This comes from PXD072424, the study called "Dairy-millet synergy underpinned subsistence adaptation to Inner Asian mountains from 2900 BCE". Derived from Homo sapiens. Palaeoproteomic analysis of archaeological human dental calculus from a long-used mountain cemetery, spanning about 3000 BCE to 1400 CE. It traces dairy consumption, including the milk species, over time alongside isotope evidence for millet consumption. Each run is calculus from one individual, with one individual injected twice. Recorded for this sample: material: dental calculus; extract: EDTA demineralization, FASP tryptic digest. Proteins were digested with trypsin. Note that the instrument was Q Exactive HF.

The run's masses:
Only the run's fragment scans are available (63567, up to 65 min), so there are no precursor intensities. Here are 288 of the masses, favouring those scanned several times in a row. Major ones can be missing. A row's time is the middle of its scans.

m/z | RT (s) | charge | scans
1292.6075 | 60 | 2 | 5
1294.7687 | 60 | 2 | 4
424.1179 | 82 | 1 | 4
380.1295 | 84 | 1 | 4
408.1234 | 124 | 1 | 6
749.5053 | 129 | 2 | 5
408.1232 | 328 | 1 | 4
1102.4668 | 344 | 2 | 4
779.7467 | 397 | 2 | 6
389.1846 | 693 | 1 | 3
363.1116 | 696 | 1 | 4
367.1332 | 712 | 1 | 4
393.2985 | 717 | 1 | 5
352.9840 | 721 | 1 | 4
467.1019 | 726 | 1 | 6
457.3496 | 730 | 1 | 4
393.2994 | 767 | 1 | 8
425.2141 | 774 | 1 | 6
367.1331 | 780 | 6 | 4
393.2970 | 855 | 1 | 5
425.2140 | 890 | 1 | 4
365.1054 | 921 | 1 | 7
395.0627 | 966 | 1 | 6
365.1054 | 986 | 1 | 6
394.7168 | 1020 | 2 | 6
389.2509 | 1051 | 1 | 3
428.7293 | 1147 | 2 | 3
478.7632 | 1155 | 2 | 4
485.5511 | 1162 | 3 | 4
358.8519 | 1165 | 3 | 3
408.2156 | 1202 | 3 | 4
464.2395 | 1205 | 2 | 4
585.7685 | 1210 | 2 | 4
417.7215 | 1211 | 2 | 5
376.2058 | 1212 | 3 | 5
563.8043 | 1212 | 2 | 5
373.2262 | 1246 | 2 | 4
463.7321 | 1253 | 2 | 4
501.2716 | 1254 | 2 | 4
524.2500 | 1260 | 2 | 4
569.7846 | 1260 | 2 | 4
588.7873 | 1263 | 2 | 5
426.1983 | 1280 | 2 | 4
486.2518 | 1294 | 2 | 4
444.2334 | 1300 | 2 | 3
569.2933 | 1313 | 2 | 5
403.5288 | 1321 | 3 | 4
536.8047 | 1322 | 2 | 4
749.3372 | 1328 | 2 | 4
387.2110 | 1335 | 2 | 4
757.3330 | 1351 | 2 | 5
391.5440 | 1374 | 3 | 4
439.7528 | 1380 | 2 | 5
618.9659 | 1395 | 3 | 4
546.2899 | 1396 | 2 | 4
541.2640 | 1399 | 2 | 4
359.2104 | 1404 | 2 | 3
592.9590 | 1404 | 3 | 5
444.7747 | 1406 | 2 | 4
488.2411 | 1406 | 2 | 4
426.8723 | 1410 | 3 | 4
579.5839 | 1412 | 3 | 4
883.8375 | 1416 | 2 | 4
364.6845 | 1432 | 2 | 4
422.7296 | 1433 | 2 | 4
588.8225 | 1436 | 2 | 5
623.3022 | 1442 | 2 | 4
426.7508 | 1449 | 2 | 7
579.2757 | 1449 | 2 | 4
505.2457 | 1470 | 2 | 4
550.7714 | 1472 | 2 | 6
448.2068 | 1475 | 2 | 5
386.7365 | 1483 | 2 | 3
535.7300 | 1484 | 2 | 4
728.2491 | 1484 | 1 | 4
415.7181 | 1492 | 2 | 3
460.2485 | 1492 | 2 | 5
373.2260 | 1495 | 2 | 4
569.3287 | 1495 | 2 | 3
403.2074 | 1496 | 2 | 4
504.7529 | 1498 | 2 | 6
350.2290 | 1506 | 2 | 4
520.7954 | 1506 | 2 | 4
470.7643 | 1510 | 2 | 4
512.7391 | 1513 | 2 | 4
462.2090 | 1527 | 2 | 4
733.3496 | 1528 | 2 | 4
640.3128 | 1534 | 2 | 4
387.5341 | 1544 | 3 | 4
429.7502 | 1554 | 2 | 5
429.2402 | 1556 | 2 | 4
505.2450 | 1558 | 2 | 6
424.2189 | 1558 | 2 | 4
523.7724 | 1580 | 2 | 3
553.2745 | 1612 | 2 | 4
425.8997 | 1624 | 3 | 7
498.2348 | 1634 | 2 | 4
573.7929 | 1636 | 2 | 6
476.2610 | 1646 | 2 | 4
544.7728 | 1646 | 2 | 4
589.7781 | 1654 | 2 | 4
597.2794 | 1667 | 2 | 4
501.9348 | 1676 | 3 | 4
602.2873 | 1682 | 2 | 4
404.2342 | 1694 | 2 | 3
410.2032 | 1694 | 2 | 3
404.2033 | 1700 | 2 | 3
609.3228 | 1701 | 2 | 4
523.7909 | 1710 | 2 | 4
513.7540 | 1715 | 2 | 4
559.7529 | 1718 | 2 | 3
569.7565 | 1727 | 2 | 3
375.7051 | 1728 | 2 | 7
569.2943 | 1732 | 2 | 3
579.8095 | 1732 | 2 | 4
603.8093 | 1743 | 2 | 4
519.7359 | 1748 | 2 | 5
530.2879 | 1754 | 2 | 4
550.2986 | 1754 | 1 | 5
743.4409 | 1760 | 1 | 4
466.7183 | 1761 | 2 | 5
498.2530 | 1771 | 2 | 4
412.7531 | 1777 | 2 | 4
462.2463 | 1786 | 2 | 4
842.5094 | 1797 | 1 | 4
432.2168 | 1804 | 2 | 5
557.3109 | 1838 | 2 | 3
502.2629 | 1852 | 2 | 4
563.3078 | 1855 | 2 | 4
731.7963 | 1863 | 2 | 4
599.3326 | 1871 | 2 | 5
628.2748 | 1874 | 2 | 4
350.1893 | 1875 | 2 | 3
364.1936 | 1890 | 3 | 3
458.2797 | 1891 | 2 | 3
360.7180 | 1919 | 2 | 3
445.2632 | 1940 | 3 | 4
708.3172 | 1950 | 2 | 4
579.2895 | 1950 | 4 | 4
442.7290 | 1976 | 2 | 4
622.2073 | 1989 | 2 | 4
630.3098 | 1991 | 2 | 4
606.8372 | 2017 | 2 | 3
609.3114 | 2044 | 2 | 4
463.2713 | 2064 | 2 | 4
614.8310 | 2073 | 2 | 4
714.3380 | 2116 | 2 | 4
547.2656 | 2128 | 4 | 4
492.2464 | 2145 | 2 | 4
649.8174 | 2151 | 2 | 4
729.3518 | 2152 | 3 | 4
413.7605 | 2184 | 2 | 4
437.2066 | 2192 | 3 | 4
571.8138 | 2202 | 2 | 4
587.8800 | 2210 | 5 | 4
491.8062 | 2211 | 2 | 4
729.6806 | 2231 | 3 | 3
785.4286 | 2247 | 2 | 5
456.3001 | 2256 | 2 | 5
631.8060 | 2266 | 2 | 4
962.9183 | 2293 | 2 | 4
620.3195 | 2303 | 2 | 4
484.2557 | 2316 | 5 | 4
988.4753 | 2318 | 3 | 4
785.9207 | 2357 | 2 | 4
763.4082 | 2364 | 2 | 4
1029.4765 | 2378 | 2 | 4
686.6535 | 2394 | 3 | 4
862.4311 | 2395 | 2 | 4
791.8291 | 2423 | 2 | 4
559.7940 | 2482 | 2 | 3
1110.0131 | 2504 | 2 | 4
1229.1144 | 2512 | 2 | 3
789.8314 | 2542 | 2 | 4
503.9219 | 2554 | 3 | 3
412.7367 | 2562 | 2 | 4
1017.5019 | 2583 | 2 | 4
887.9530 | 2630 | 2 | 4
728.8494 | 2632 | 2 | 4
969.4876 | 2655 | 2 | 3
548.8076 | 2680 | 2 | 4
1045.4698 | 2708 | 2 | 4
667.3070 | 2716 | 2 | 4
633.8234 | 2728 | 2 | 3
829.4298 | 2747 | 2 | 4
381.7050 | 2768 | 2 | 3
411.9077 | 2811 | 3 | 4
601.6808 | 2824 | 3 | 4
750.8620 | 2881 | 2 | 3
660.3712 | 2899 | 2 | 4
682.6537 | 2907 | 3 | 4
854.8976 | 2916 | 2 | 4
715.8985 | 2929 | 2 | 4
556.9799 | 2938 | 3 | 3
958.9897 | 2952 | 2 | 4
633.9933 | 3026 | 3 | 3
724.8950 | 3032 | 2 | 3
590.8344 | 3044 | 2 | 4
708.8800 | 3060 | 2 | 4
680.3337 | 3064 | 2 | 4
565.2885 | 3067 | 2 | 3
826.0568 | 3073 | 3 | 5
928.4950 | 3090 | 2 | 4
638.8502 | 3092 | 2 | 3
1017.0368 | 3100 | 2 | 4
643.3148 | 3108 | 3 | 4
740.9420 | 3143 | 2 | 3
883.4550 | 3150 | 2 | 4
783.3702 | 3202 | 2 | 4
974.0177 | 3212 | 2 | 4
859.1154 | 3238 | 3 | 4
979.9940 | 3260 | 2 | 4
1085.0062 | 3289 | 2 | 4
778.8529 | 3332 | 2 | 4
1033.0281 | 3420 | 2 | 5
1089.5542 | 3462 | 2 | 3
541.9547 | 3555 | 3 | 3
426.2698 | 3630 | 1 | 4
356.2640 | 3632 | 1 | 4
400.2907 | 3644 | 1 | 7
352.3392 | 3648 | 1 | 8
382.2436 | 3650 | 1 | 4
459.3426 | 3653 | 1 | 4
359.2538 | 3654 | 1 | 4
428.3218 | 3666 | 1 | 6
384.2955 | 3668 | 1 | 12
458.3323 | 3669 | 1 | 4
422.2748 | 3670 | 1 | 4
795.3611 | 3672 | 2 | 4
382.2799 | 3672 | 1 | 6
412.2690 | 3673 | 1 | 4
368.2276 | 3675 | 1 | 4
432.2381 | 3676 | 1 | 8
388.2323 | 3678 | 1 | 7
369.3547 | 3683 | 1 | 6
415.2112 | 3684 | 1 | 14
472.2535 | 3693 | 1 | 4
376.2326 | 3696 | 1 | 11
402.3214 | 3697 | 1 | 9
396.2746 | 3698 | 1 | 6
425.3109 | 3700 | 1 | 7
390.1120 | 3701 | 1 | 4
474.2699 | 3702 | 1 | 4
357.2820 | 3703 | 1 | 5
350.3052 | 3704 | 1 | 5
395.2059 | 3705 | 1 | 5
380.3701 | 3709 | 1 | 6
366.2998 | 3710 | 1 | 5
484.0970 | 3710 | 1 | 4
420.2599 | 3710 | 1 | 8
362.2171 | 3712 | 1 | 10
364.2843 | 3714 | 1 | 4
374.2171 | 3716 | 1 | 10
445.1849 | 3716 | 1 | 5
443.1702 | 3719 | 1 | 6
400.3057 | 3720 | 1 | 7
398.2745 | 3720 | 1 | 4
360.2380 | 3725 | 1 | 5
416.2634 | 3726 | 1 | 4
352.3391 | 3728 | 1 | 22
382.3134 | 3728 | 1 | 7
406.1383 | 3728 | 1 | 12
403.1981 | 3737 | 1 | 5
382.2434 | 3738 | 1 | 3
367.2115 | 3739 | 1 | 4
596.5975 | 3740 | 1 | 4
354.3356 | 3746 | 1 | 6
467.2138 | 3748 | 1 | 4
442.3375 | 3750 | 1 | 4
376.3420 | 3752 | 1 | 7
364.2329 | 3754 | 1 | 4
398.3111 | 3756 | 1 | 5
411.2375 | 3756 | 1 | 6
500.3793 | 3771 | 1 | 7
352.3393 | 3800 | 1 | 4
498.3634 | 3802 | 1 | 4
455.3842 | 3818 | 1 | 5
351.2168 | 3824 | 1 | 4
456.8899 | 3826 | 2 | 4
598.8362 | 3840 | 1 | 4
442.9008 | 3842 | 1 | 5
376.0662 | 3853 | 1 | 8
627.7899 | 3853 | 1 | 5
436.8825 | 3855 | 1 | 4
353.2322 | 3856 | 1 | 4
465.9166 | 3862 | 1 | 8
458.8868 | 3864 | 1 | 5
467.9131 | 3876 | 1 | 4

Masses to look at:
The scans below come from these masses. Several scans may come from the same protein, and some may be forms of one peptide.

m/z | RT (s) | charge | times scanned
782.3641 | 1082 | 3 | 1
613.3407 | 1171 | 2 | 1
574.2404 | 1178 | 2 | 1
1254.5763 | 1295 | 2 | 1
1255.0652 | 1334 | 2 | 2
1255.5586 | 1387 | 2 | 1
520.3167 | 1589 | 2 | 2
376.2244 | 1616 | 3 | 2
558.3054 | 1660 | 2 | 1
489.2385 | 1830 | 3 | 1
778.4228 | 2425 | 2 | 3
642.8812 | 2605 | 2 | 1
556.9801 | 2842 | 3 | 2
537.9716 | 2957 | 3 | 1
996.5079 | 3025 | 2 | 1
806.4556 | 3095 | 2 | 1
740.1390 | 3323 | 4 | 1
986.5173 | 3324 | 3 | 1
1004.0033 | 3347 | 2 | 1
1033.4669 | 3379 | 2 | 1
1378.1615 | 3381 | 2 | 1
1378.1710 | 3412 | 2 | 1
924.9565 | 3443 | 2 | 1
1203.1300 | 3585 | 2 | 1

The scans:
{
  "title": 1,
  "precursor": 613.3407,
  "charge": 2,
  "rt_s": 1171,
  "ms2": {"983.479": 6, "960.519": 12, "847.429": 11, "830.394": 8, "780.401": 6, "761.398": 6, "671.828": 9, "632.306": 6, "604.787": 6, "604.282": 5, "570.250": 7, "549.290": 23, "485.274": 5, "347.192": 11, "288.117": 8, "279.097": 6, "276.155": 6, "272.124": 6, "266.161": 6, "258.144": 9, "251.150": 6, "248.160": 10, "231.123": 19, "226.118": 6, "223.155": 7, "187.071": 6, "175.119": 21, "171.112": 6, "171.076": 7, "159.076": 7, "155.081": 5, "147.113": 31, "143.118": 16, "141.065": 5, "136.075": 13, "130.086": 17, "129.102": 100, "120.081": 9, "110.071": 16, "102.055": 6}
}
Labelled peaks: 129.10 [y1-H2O], 147.11 [y1], 549.29 [y9²⁺], 130.09 [y1-NH3], 110.07 [imm(H)], 960.52 [y8], 347.19 [y3], 847.43 [y7], 258.14 [y2-H2O], 102.06 [imm(E)], 276.16 [y2], 266.16 [b2]
Possible peptides:
1. KHINTWVAEK (prob. 0.99)
Source protein: Serpin B6 (SERPINB6, P35237)

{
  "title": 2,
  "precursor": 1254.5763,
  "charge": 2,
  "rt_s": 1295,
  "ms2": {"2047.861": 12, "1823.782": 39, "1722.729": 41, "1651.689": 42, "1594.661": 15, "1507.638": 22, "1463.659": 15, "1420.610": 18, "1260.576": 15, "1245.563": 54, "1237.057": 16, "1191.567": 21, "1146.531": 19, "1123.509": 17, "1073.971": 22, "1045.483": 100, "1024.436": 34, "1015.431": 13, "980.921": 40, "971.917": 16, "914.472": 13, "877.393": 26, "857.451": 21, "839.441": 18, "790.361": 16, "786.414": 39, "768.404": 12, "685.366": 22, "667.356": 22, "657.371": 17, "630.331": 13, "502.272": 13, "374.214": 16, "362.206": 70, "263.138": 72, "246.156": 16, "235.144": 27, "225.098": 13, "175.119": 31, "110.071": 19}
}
Labelled peaks: 1045.48 [y9], 263.14 [b2], 362.21 [b3], 1245.56 [parent-H2O²⁺], 1651.69 [y15], 1722.73 [y16], 980.92 [y18²⁺], 786.41 [b7], 1823.78 [y17], 1024.44 [y19²⁺], 175.12 [y1], 235.14 [a2], 877.39 [y7], 1507.64 [y13], 667.36 [b6-H2O], 1073.97 [y20²⁺], 685.37 [b6], 857.45 [b8], 1146.53 [y10], 110.07 [imm(H)], 839.44 [b8-H2O], 1420.61 [y12], 657.37 [a6], 1123.51 [y21²⁺], 971.92 [y18-H2O²⁺], 246.16 [y2], 790.36 [y6], 374.21 [y3], 1463.66 [b14], 1260.58 [y11], 1594.66 [y14], 1015.43 [y19-H2O²⁺], 225.10 [SH internal], 630.33 [y5], 914.47 [b9], 502.27 [y4], 2047.86 [y19], 768.40 [b7-H2O]
Possible peptides:
1. YVVVSHTAGSSC(+57.02)NTPASC(+57.02)QQQAR (prob. 0.99)
Source protein: Peptidoglycan recognition protein 1 (PGLYRP1, O75594)

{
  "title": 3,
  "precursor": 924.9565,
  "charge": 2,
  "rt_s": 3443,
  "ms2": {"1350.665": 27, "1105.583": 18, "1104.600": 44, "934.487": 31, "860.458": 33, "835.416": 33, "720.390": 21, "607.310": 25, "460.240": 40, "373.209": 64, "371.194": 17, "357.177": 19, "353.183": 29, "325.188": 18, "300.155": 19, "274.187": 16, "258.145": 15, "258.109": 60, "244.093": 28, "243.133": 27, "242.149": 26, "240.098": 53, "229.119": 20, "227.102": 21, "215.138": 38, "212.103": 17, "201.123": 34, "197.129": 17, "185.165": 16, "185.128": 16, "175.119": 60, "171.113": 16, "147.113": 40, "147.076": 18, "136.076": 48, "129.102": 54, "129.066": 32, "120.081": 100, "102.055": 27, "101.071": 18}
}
Labelled peaks: 120.08 [imm(F)], 373.21 [y3], 258.11 [b2], 129.10 [y1-H2O], 240.10 [b2-H2O], 1104.60 [y10], 460.24 [y4], 147.11 [y1], 201.12 [DL-CO internal], 835.42 [y7], 934.49 [y8], 353.18 [b3-H2O], 244.09 [QD internal], 102.06 [a1], 1350.67 [y12], 242.15 [QL internal], 607.31 [y5], 227.10 [PE internal], 720.39 [y6], 229.12 [DL internal], 357.18 [LQD internal], 101.07 [imm(Q)], 371.19 [b3], 171.11 [GL internal], 258.15 [y2-H2O]
Possible peptides:
1. EQLQDMGLVDLFSPEK (prob. 0.99)
Source protein: Antithrombin-III (SERPINC1, P01008)

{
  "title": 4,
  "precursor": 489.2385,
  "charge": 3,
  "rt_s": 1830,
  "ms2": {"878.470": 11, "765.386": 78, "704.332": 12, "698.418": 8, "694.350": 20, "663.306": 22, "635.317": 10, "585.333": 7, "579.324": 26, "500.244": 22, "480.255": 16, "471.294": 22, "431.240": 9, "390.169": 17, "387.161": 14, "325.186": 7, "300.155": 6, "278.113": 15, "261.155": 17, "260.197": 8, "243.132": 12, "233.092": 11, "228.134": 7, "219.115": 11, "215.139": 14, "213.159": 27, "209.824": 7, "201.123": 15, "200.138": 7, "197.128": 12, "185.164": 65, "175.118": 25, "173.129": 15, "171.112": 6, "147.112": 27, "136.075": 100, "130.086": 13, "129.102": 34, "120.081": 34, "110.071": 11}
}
Labelled peaks: 136.08 [imm(Y)], 129.10 [y1-H2O], 120.08 [imm(F)], 147.11 [y1], 663.31 [b5], 500.24 [b4], 387.16 [b3], 130.09 [y1-NH3], 704.33 [y6], 110.07 [imm(H)], 431.24 [y3]
Possible peptides:
1. RDDLYVSDAFHK (prob. 0.99)
Source protein: Antithrombin-III (SERPINC1, P01008)

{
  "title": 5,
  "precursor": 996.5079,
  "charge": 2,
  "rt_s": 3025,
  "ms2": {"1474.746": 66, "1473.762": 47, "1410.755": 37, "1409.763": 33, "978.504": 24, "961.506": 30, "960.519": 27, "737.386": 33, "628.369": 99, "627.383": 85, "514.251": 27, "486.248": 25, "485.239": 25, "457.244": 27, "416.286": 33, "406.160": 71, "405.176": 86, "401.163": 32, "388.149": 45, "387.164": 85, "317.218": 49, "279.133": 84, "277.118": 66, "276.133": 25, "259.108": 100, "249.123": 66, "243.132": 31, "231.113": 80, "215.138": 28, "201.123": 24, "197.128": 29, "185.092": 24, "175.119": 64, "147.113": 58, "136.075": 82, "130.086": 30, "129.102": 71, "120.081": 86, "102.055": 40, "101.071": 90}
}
Labelled peaks: 259.11 [b2-H2O], 628.37 [y6], 101.07 [imm(Q)], 405.18 [b3], 120.08 [imm(F)], 387.16 [b3-H2O], 129.10 [y1-H2O], 249.12 [a2], 277.12 [b2], 147.11 [y1], 317.22 [y3], 1473.76 [y14], 388.15 [b3-NH3], 102.06 [a1], 1410.76 [y14-CH4SO 13C], 1409.76 [y14-CH4SO], 416.29 [y4], 737.39 [y14²⁺], 961.51 [y9], 130.09 [y1-NH3], 197.13 [VP internal], 276.13 [FQ internal], 201.12 [IS internal], 185.09 [PS internal]
Possible peptides:
1. EFQLPSSQISM(+15.99)VPN(+0.98)VGLK isolated at M+1 (prob. 0.50)
2. EFQLPSSQ(+0.98)ISM(+15.99)VPNVGLK isolated at M+1 (prob. 0.25)
3. EFQ(+0.98)LPSSQ(+0.98)ISM(+15.99)VPNVGLK (prob. 0.10)
4. EFQ(+0.98)LPSSQISM(+15.99)VPN(+0.98)VGLK (prob. 0.05)
Source protein: Bactericidal permeability-increasing protein (BPI, P17213)

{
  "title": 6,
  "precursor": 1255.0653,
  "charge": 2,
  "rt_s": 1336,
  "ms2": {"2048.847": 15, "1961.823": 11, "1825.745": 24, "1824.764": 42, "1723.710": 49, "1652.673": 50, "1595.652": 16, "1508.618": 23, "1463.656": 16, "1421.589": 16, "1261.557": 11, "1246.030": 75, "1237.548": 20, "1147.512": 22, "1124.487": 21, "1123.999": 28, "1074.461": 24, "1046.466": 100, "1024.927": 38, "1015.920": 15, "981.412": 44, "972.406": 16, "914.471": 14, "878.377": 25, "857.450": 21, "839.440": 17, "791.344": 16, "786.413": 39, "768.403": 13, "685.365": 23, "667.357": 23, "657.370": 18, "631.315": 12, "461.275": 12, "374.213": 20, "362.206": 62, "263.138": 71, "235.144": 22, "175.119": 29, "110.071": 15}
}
Relative to scan 2, this peptide measures about 0.98 Da heavier. Recurring here: scan 2's b3, b6, b7, b8, b9, b14, y1 and y3. Shifted by that mass: that scan's y5 to 631.32, y6 to 791.34, y7 to 878.38, y9 to 1046.47, y10 to 1147.51.
Labelled peaks: 1046.47 [y9], 263.14 [b2], 362.21 [b3], 1652.67 [y15], 1723.71 [y16], 981.41 [y18²⁺], 1824.76 [y17], 786.41 [b7], 1024.93 [y19²⁺], 175.12 [y1], 1124.00 [y21²⁺], 878.38 [y7], 1074.46 [y20²⁺], 1508.62 [y13], 667.36 [b6-H2O], 685.37 [b6], 235.14 [a2], 1147.51 [y10], 857.45 [b8], 374.21 [y3], 657.37 [a6], 839.44 [b8-H2O], 1421.59 [y12], 1463.66 [b14], 1595.65 [y14], 972.41 [y18-H2O²⁺], 791.34 [y6], 1015.92 [y19-H2O²⁺], 2048.85 [y19], 110.07 [imm(H)], 914.47 [b9], 768.40 [b7-H2O], 631.32 [y5], 461.28 [b4], 1261.56 [y11], 1961.82 [y18]
Possible peptides:
1. YVVVSHTAGSSC(+57.02)NTPASC(+57.02)QQ(+0.98)QAR (prob. 0.65)
2. YVVVSHTAGSSC(+57.02)NTPASC(+57.02)Q(+0.98)QQAR (prob. 0.30)
Source protein: Peptidoglycan recognition protein 1 (PGLYRP1, O75594)

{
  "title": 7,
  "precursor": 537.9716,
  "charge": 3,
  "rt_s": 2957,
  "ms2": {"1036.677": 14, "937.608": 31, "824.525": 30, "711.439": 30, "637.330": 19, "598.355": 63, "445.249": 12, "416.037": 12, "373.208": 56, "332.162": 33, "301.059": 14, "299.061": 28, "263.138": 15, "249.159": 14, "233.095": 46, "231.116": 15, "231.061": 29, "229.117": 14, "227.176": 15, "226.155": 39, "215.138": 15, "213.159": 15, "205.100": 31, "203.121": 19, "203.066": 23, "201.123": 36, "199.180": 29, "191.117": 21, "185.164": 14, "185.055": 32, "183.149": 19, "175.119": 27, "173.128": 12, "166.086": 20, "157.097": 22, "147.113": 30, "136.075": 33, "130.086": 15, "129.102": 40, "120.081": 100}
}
Labelled peaks: 598.36 [y5], 373.21 [y3], 129.10 [y1-H2O], 332.16 [TMV internal], 937.61 [y8], 147.11 [y1], 824.53 [y7], 711.44 [y6], 231.06 [b2], 203.07 [a2], 130.09 [y1-NH3], 1036.68 [y9], 445.25 [ITMV internal]
Possible peptides:
1. DDITMVLILPKPEK (prob. 0.99)
Source protein: Antithrombin-III (SERPINC1, P01008)

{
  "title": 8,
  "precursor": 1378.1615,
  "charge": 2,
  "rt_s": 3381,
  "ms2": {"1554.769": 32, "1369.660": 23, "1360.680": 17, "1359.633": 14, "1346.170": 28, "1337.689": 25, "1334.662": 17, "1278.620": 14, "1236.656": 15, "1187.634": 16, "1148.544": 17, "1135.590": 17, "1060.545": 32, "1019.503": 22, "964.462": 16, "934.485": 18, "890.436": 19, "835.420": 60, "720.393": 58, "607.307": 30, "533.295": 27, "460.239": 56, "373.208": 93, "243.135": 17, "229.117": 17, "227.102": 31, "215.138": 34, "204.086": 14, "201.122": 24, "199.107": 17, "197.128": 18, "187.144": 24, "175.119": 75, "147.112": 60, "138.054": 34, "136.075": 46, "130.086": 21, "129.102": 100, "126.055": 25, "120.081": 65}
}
Compared with scan 3, the neutral mass is about 906.41 Da heavier. Recurring here: that scan's y1, y3, y4, y5, y6, y7 and y8.
Labelled peaks: 129.10 [y1-H2O], 373.21 [y3], 120.08 [imm(F)], 835.42 [y7], 147.11 [y1], 720.39 [y6], 460.24 [y4], 215.14 [a2], 227.10 [PE internal], 607.31 [y5], 1346.17 [parent-CH4SO²⁺], 201.12 [SL internal], 1369.66 [parent-NH3²⁺], 1019.50 [b9], 130.09 [y1-NH3], 934.49 [y8], 229.12 [DL internal], 199.11 [PE-CO internal], 1148.54 [b10], 243.14 [b2], 1187.63 [y11-CH4SO]
Possible peptides:
1. IEDGFSLKEQ(+0.98)LQDM(+15.99)GLVDLFSPEK (prob. 0.85)
Source protein: Antithrombin-III (SERPINC1, P01008)

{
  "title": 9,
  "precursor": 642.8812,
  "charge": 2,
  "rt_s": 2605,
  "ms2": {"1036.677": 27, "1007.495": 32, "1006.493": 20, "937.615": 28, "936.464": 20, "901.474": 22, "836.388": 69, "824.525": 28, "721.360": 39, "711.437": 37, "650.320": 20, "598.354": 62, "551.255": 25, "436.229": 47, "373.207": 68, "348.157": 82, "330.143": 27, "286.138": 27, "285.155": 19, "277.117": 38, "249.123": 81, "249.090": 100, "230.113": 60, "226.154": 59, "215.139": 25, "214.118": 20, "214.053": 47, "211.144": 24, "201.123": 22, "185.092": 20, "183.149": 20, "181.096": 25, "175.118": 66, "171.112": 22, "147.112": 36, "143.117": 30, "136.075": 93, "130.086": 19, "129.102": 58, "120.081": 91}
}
Compared with scan 7, the neutral mass is about 327.15 Da lighter. Shared peaks include scan 7's y1, y3, y5, y6, y7, y8 and y9.
Labelled peaks: 249.09 [b2], 348.16 [b3], 373.21 [y3], 598.35 [y5], 129.10 [y1-H2O], 711.44 [y6], 147.11 [y1], 937.62 [y8], 824.53 [y7], 330.14 [b3-H2O], 1036.68 [y9], 185.09 [b2-CH4SO], 130.09 [y1-NH3]
Possible peptides:
1. TM(+15.99)VLILPKPEK (prob. 0.99)
Source protein: Antithrombin-III (SERPINC1, P01008)

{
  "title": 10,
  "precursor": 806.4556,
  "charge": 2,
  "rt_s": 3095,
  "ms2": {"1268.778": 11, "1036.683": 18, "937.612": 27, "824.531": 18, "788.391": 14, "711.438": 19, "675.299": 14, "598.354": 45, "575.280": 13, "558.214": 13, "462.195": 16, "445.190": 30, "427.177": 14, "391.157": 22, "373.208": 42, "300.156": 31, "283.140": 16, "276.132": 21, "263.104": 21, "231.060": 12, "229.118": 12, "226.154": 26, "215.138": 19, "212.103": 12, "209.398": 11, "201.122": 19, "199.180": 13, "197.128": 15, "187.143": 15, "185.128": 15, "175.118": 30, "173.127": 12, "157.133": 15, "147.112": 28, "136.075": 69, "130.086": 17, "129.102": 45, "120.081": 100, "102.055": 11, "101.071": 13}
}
Same neutral mass as scan 7, at another charge, but 2 min later. Recurring here: that scan's b2, y1, y3, y5, y6, y7, y8 and y9.
Labelled peaks: 129.10 [y1-H2O], 598.35 [y5], 373.21 [y3], 445.19 [b4], 147.11 [y1], 937.61 [y8], 711.44 [y6], 824.53 [y7], 1036.68 [y9], 130.09 [y1-NH3], 675.30 [b6], 788.39 [b7], 427.18 [b4-H2O], 558.21 [b5-H2O], 231.06 [b2], 102.06 [imm(E)], 1268.78 [y11]
Possible peptides:
1. DDITMVLILPKPEK (prob. 0.99)
Source protein: Antithrombin-III (SERPINC1, P01008)

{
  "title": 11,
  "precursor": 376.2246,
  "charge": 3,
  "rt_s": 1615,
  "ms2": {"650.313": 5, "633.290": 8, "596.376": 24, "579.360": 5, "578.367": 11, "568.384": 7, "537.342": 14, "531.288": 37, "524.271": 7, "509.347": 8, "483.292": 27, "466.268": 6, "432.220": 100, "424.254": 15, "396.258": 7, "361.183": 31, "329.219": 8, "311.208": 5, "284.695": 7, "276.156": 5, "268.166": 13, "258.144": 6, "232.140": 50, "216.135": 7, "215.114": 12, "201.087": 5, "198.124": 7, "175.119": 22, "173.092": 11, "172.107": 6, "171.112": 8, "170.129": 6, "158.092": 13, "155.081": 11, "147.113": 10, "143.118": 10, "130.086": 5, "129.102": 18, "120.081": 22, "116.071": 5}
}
Labelled peaks: 432.22 [y4], 232.14 [y2], 531.29 [y5], 361.18 [y3], 483.29 [b5], 596.38 [b6], 175.12 [y1], 158.09 [y1-NH3], 268.17 [LPG internal], 215.11 [y2-NH3], 155.08 [PG internal], 578.37 [b6-H2O], 173.09 [AE-CO internal], 143.12 [GI-CO internal], 329.22 [b3], 171.11 [GI internal], 216.14 [b2], 198.12 [b2-H2O], 396.26 [KLPG internal], 568.38 [a6], 466.27 [b5-NH3], 311.21 [b3-H2O], 201.09 [AE internal]
Possible peptides:
1. SKLPGIVAEGR (prob. 0.98)
Source protein: Antithrombin-III (SERPINC1, P01008)

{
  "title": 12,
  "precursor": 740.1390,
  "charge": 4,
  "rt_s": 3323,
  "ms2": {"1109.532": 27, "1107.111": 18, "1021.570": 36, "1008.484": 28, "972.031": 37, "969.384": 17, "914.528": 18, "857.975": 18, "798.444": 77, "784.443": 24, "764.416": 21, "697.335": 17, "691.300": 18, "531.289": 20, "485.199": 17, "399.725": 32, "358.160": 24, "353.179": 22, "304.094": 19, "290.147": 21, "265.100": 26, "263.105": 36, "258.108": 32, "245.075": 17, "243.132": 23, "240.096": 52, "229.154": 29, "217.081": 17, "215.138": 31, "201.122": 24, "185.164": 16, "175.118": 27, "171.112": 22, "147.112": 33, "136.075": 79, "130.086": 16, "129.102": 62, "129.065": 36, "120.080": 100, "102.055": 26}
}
Labelled peaks: 120.08 [imm(F)], 798.44 [y8], 240.10 [b2-H2O], 972.03 [y18²⁺], 1021.57 [y19²⁺], 399.73 [y8²⁺], 258.11 [b2], 175.12 [y1], 102.06 [a1], 784.44 [y15²⁺], 171.11 [GL internal], 353.18 [b3-H2O], 531.29 [y5], 304.09 [DMG internal], 914.53 [y17²⁺], 857.98 [y16²⁺]
Possible peptides:
1. EQLQDMGLVDLFSPEKSKLPGIVAEGR isolated at M+1 (prob. 0.65)
2. EQLQ(+0.98)DMGLVDLFSPEKSKLPGIVAEGR (prob. 0.25)
Source protein: Antithrombin-III (SERPINC1, P01008)

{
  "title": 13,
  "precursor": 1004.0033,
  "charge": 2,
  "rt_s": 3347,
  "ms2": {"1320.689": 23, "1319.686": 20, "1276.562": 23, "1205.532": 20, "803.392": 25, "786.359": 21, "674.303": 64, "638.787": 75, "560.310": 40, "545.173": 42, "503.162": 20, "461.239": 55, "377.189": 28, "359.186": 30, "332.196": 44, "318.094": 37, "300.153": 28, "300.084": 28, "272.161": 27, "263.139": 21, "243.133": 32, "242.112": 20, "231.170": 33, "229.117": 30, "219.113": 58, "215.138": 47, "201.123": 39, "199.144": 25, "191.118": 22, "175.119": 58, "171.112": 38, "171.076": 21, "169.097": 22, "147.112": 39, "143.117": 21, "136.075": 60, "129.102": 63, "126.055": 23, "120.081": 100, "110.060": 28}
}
Labelled peaks: 120.08 [imm(F)], 219.11 [b2], 461.24 [b4], 332.20 [b3], 560.31 [b5], 231.17 [y2], 272.16 [TAV internal], 803.39 [b7], 1276.56 [b12], 191.12 [a2], 786.36 [b7-NH3], 1205.53 [b11]
Possible peptides:
1. AFLEVNEEGSEAAASTAVVI (prob. 0.90)
Source protein: Antithrombin-III (SERPINC1, P01008)

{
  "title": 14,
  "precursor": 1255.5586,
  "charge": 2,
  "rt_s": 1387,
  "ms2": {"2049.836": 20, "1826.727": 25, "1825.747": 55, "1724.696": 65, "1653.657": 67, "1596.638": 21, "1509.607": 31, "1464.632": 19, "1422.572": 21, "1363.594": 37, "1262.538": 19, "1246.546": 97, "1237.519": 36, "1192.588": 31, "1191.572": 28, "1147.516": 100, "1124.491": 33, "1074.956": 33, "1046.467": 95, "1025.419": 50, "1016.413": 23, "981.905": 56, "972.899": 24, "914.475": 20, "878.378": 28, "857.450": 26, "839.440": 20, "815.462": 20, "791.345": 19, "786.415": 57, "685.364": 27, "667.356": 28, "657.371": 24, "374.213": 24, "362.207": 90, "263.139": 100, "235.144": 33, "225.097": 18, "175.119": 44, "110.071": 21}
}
Against scan 2, this peptide measures about 1.96 Da heavier. Recurring here: scan 2's b2, b3, b6, b7, b8, b9, y1 and y3. Moved by the same mass: that scan's y11 to 1262.54, y12 to 1422.57, y13 to 1509.61, y14 to 1596.64, y15 to 1653.66.
Labelled peaks: 1147.52 [y10], 263.14 [b2], 1246.55 [parent-H2O²⁺], 1046.47 [y9], 362.21 [b3], 1653.66 [y15], 1724.70 [y16], 786.42 [b7], 981.91 [y18²⁺], 1825.75 [y17], 1025.42 [y19²⁺], 175.12 [y1], 1363.59 [b13], 1124.49 [y21²⁺], 235.14 [a2], 1074.96 [y20²⁺], 1509.61 [y13], 667.36 [b6-H2O], 878.38 [y7], 685.36 [b6], 857.45 [b8], 972.90 [y18-H2O²⁺], 374.21 [y3], 657.37 [a6], 1016.41 [y19-H2O²⁺], 1596.64 [y14], 110.07 [imm(H)], 1422.57 [y12], 914.48 [b9], 2049.84 [y19], 839.44 [b8-H2O], 1262.54 [y11], 791.35 [y6], 1464.63 [b14], 225.10 [SH internal]
Possible peptides:
1. YVVVSHTAGSSC(+57.02)N(+0.98)TPASC(+57.02)QQ(+0.98)QAR (prob. 0.65)
2. YVVVSHTAGSSC(+57.02)N(+0.98)TPASC(+57.02)Q(+0.98)QQAR (prob. 0.30)
Source protein: Peptidoglycan recognition protein 1 (PGLYRP1, O75594)

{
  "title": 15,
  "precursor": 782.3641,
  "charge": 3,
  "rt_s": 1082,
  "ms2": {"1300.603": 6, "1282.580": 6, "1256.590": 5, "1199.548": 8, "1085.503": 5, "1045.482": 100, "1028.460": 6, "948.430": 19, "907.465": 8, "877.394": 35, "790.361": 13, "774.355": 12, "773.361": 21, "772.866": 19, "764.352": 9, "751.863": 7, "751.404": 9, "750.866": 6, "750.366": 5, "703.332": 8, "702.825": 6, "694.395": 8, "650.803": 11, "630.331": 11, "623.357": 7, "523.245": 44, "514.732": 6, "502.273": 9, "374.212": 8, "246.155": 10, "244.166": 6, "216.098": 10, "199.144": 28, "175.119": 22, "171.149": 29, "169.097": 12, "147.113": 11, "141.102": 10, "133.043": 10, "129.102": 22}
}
Relative to scan 2, this peptide measures about 163.07 Da lighter. The peaks in common include scan 2's y1, y2, y3, y4, y5, y6, y7 and y9. Moved by the same mass: scan 2's b3 to 199.14 (b2 here), b9 to 751.40 (b8 here), b14 to 1300.60 (b13 here).
Labelled peaks: 1045.48 [y9], 523.25 [y9²⁺], 877.39 [y7], 171.15 [a2], 199.14 [b2], 175.12 [y1], 948.43 [y8], 790.36 [y6], 169.10 [PA internal], 650.80 [b13²⁺], 630.33 [y5], 133.04 [imm(C(cam))], 141.10 [PA-CO internal], 216.10 [NT internal], 246.16 [y2], 751.40 [b8], 502.27 [y4], 907.47 [b10-H2O], 374.21 [y3], 1199.55 [b12], 1282.58 [b13-H2O], 514.73 [y9-NH3²⁺], 1028.46 [y9-NH3], 1300.60 [b13], 1085.50 [b11]
Possible peptides:
1. VVVSHTAGSSC(+57.02)NTPASC(+57.02)QQQAR (prob. 0.99)
Source protein: Peptidoglycan recognition protein 1 (PGLYRP1, O75594)

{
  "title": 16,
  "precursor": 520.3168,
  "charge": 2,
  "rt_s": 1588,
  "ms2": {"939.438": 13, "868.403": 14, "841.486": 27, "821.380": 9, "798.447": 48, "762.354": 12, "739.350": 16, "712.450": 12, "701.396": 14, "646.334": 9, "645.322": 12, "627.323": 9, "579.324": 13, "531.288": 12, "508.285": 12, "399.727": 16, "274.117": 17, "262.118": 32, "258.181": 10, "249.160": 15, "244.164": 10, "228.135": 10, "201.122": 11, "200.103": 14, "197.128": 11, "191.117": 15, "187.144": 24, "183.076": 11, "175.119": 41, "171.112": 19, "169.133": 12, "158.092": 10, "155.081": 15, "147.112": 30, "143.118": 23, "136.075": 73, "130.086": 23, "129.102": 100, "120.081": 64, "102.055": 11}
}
Labelled peaks: 798.45 [y8], 175.12 [y1], 399.73 [y8²⁺], 701.40 [y7], 531.29 [y5], 102.06 [imm(E)], 158.09 [y1-NH3]
Possible peptides:
1. KLPGIVAEGR (prob. 0.90)
Source protein: Antithrombin-III (SERPINC1, P01008)

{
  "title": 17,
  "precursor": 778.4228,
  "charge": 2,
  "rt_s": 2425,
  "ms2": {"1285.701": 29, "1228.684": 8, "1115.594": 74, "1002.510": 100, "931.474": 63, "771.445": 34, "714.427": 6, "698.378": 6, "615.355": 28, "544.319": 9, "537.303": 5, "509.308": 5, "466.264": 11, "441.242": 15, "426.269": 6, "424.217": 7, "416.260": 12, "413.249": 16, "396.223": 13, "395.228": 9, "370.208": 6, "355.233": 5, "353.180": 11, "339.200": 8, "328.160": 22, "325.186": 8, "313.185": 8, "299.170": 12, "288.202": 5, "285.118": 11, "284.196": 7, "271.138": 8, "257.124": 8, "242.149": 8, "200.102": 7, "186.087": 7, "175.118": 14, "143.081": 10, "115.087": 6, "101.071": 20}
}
Labelled peaks: 1002.51 [y10], 1115.59 [y11], 931.47 [y9], 771.45 [y8], 1285.70 [y13], 615.36 [y6], 328.16 [b4], 101.07 [imm(Q)], 413.25 [a5], 441.24 [b5], 175.12 [y1], 299.17 [QGL internal], 416.26 [y4], 143.08 [b2], 544.32 [y5], 1228.68 [y12], 257.12 [AQG internal], 242.15 [GAL internal], 271.14 [b3], 200.10 [AQ internal], 186.09 [QG internal], 284.20 [GLL internal], 424.22 [b5-NH3], 370.21 [AQGL internal], 714.43 [y7], 115.09 [a2], 355.23 [GLLA internal], 288.20 [y2], 537.30 [b6-NH3]
Possible peptides:
1. AAQGLLAC(+57.02)GVAQGALR (prob. 0.99)
Source protein: Peptidoglycan recognition protein 1 (PGLYRP1, O75594)

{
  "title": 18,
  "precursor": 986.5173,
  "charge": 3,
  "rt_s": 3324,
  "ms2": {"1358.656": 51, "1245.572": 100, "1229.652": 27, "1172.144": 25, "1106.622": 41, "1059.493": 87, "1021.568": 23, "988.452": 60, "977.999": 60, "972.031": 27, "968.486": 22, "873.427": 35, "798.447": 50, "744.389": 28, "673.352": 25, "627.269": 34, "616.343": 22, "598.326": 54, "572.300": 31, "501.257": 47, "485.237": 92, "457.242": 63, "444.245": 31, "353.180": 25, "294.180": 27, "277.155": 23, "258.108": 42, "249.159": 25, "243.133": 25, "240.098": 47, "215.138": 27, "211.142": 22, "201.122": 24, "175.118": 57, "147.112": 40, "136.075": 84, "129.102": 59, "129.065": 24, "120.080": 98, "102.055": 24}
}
Labelled peaks: 120.08 [imm(F)], 485.24 [QLQD internal], 175.12 [y1], 798.45 [y8], 240.10 [b2-H2O], 258.11 [b2], 1106.62 [y21²⁺], 1229.65 [y23²⁺], 972.03 [y18²⁺], 353.18 [b3-H2O], 1172.14 [y22²⁺], 102.06 [a1], 1021.57 [y19²⁺]
Possible peptides:
1. EQLQDMGLVDLFSPEKSKLPGIVAEGR isolated at M+1 (prob. 0.75)
2. EQLQ(+0.98)DMGLVDLFSPEKSKLPGIVAEGR (prob. 0.15)
Source protein: Antithrombin-III (SERPINC1, P01008)

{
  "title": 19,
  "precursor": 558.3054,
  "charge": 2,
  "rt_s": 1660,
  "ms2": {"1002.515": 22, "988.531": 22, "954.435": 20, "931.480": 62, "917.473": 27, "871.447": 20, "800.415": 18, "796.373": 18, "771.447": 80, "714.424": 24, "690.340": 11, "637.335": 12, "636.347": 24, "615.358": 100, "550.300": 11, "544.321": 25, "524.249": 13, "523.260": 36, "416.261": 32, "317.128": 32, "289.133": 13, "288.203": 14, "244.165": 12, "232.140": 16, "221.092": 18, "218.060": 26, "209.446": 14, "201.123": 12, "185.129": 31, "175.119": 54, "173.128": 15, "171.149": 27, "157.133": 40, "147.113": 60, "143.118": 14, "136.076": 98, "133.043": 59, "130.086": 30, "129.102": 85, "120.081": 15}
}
Relative to scan 17, the neutral mass is about 440.23 Da lighter. The peaks in common include scan 17's y2, y4, y5, y6, y7, y8, y9 and y10.
Labelled peaks: 615.36 [y6], 771.45 [y8], 931.48 [y9], 133.04 [imm(C(cam))], 175.12 [y1], 157.13 [a2], 317.13 [C(+57.02)GV internal], 416.26 [y4], 185.13 [b2], 544.32 [y5], 714.42 [y7], 1002.52 [y10], 288.20 [y2]
Possible peptides:
1. LAC(+57.02)GVAQGALR (prob. 0.99)
Source protein: Peptidoglycan recognition protein 1 (PGLYRP1, O75594)

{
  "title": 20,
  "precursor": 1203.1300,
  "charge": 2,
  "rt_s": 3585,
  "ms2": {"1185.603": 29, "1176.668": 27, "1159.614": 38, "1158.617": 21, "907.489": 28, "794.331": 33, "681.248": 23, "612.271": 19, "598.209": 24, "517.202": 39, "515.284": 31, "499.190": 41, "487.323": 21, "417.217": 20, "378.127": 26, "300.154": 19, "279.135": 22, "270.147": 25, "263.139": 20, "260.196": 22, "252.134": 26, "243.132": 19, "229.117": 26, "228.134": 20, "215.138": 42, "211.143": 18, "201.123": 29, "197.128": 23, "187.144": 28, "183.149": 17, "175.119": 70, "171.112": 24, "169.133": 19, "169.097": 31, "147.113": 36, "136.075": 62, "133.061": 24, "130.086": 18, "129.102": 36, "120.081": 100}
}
Labelled peaks: 120.08 [imm(F)], 136.08 [imm(Y)], 147.11 [y1], 129.10 [y1-H2O], 907.49 [y8], 1176.67 [y11], 171.11 [b2], 260.20 [y2], 487.32 [y5], 228.13 [AGV internal], 130.09 [y1-NH3]
Possible peptides:
1. LGLSDYFFNTAGLVYQEAGVLK (prob. 0.70)
Source protein: Bactericidal permeability-increasing protein (BPI, P17213), if the peptide is right

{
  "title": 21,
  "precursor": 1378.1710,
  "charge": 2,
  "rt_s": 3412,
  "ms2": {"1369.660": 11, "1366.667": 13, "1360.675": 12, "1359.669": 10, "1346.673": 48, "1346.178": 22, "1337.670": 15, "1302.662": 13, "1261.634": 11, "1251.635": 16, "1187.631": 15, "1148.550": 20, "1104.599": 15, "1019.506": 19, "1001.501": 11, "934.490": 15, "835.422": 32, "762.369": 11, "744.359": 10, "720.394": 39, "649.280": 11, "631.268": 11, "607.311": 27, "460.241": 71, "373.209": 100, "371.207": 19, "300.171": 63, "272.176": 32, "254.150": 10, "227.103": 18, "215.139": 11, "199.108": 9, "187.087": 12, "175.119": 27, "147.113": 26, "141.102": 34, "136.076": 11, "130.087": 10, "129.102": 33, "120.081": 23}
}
Same precursor as scan 8. The peaks in common include scan 8's b10, y1, y3, y4, y5, y6, y7 and y8.
Labelled peaks: 373.21 [y3], 460.24 [y4], 1346.67 [parent-CH4SO²⁺ 13C], 720.39 [y6], 129.10 [y1-H2O], 835.42 [y7], 607.31 [y5], 147.11 [y1], 120.08 [imm(F)], 1346.18 [parent-CH4SO²⁺], 1148.55 [b10], 1019.51 [b9], 227.10 [PE internal], 1251.64 [y11], 1187.63 [y11-CH4SO], 934.49 [y8], 1104.60 [y10], 1366.67 [y12], 1302.66 [y12-CH4SO], 649.28 [b6], 762.37 [b7], 1369.66 [parent-NH3²⁺], 631.27 [b6-H2O], 1261.63 [b11], 215.14 [a2], 1001.50 [b9-H2O], 130.09 [y1-NH3], 744.36 [b7-H2O], 199.11 [PE-CO internal]
Possible peptides:
1. IEDGFSLKEQ(+0.98)LQDM(+15.99)GLVDLFSPEK (prob. 0.99)
Source protein: Antithrombin-III (SERPINC1, P01008)

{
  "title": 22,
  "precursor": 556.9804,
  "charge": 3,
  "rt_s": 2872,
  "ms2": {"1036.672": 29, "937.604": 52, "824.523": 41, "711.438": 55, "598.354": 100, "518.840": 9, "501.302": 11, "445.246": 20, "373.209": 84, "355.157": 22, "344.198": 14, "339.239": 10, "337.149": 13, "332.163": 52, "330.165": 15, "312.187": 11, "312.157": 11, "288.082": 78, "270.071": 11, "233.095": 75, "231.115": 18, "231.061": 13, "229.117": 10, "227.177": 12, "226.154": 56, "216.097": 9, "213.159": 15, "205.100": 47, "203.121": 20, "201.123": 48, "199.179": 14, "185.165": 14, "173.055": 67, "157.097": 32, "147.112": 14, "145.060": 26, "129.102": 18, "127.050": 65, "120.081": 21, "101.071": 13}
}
Relative to scan 10, this peptide measures about 57.02 Da heavier. Shared peaks include scan 10's y1, y3, y5, y6, y7, y8 and y9. Moved by the same mass: that scan's b2 to 288.08 (b3 here).
Labelled peaks: 598.35 [y5], 373.21 [y3], 288.08 [b3], 233.10 [TM internal], 173.06 [b2], 226.15 [PK internal], 711.44 [y6], 332.16 [TMV internal], 937.60 [y8], 201.12 [DI-CO internal], 205.10 [TM-CO internal], 824.52 [y7], 1036.67 [y9], 145.06 [a2], 203.12 [MV-CO internal], 445.25 [ITMV internal], 129.10 [y1-H2O], 231.12 [MV internal], 213.16 [VL internal], 330.17 [DIT internal], 199.18 [LI-CO internal], 147.11 [y1], 344.20 [MVL internal], 185.17 [VL-CO internal], 231.06 [DD internal], 227.18 [LI internal], 501.30 [y4], 270.07 [b3-H2O], 339.24 [LPK internal], 229.12 [DI internal], 518.84 [y9²⁺]
Possible peptides:
1. GDDITMVLILPKPEK (prob. 0.99)
Source protein: Antithrombin-III (SERPINC1, P01008)

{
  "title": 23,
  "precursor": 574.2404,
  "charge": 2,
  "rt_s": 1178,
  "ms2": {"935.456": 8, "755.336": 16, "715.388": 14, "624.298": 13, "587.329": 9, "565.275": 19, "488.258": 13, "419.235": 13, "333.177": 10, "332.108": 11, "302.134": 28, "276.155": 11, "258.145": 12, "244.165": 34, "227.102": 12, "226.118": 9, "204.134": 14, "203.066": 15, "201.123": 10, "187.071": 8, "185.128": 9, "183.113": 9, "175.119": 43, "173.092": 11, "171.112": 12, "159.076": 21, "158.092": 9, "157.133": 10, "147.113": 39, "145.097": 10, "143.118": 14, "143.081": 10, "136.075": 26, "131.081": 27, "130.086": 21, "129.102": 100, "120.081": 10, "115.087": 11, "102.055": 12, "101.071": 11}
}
Labelled peaks: 129.10 [y1-H2O], 147.11 [y1], 131.08 [a2], 136.08 [imm(Y)], 159.08 [b2], 130.09 [y1-NH3], 755.34 [y6], 204.13 [y2], 624.30 [y5], 102.06 [imm(E)], 101.07 [imm(Q)], 333.18 [y3]
Possible peptides:
1. SASM(+15.99)MYQEGK (prob. 0.95)
Source protein: Antithrombin-III (SERPINC1, P01008)

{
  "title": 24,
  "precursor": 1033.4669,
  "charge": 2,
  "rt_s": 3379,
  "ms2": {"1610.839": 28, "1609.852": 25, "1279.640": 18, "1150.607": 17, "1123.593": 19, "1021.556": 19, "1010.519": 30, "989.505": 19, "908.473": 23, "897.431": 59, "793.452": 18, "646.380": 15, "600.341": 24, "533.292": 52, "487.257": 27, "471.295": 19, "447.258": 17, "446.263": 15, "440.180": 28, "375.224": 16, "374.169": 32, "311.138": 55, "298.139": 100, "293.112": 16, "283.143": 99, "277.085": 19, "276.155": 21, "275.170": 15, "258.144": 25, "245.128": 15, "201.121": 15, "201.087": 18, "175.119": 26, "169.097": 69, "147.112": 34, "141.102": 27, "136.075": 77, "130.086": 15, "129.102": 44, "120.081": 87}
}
Labelled peaks: 283.14 [a2], 120.08 [imm(F)], 136.08 [imm(Y)], 311.14 [b2], 533.29 [y5], 129.10 [y1-H2O], 147.11 [y1], 440.18 [b3], 258.14 [y2-H2O], 908.47 [y8], 276.16 [y2], 277.09 [EM(+15.99) internal], 1021.56 [y9], 201.09 [Q(+0.98)A internal], 793.45 [y7], 1279.64 [y11], 1150.61 [y10], 293.11 [YQ(+0.98) internal], 375.22 [y3], 646.38 [y6], 446.26 [y4], 130.09 [y1-NH3], 201.12 [IS internal]
Possible peptides:
1. FYQ(+0.98)AEM(+15.99)EELDFISAVEK (prob. 0.99)
Source protein: Serpin B6 (SERPINB6, P35237)

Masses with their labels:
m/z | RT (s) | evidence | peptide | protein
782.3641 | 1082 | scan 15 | VVVSHTAGSSC(+57.02)NTPASC(+57.02)QQQAR | PGLYRP1
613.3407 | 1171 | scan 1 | KHINTWVAEK | SERPINB6
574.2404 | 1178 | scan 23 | SASM(+15.99)MYQEGK | SERPINC1
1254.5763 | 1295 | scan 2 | YVVVSHTAGSSC(+57.02)NTPASC(+57.02)QQQAR | PGLYRP1
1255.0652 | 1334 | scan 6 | YVVVSHTAGSSC(+57.02)NTPASC(+57.02)QQ(+0.98)QAR (site uncertain) | PGLYRP1
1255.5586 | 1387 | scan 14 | YVVVSHTAGSSC(+57.02)N(+0.98)TPASC(+57.02)QQ(+0.98)QAR (site uncertain) | PGLYRP1
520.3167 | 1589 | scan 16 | KLPGIVAEGR | SERPINC1
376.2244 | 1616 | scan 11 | SKLPGIVAEGR | SERPINC1
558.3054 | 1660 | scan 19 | LAC(+57.02)GVAQGALR | PGLYRP1
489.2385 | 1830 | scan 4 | RDDLYVSDAFHK | SERPINC1
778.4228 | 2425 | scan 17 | AAQGLLAC(+57.02)GVAQGALR | PGLYRP1
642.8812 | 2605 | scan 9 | TM(+15.99)VLILPKPEK | SERPINC1
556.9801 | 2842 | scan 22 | GDDITMVLILPKPEK | SERPINC1
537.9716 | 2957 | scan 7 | DDITMVLILPKPEK | SERPINC1
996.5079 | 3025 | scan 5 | EFQLPSSQISM(+15.99)VPN(+0.98)VGLK isolated at M+1 (modification uncertain) | BPI
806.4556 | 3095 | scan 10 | DDITMVLILPKPEK | SERPINC1
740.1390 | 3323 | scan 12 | EQLQDMGLVDLFSPEKSKLPGIVAEGR isolated at M+1 (uncertain) | SERPINC1
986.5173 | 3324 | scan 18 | EQLQDMGLVDLFSPEKSKLPGIVAEGR isolated at M+1 (uncertain) | SERPINC1
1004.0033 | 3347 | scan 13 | AFLEVNEEGSEAAASTAVVI | SERPINC1
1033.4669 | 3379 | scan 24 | FYQ(+0.98)AEM(+15.99)EELDFISAVEK | SERPINB6
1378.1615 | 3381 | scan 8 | IEDGFSLKEQ(+0.98)LQDM(+15.99)GLVDLFSPEK | SERPINC1
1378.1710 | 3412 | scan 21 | IEDGFSLKEQ(+0.98)LQDM(+15.99)GLVDLFSPEK | SERPINC1
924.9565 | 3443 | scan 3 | EQLQDMGLVDLFSPEK | SERPINC1
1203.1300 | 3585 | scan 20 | LGLSDYFFNTAGLVYQEAGVLK (uncertain) | BPI, if the peptide is right

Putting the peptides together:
- Scans 1 and 24: 2 peptides of Serpin B6 (SERPINB6, P35237). These scans cover residues 113-129 and 132-141 of its 376 residues.
- Scans 2, 6, 14, 15, 17 and 19: 4 peptides of Peptidoglycan recognition protein 1 (PGLYRP1, O75594). These scans cover residues 56-78 and 147-162 of its 196 residues.
- Scans 3, 4, 7, 8, 9, 10, 11, 12, 13, 16, 18, 21, 22 and 23: 11 peptides of Antithrombin-III (SERPINC1, P01008). These scans cover residues 280-289, 308-322 and 357-422 of its 464 residues.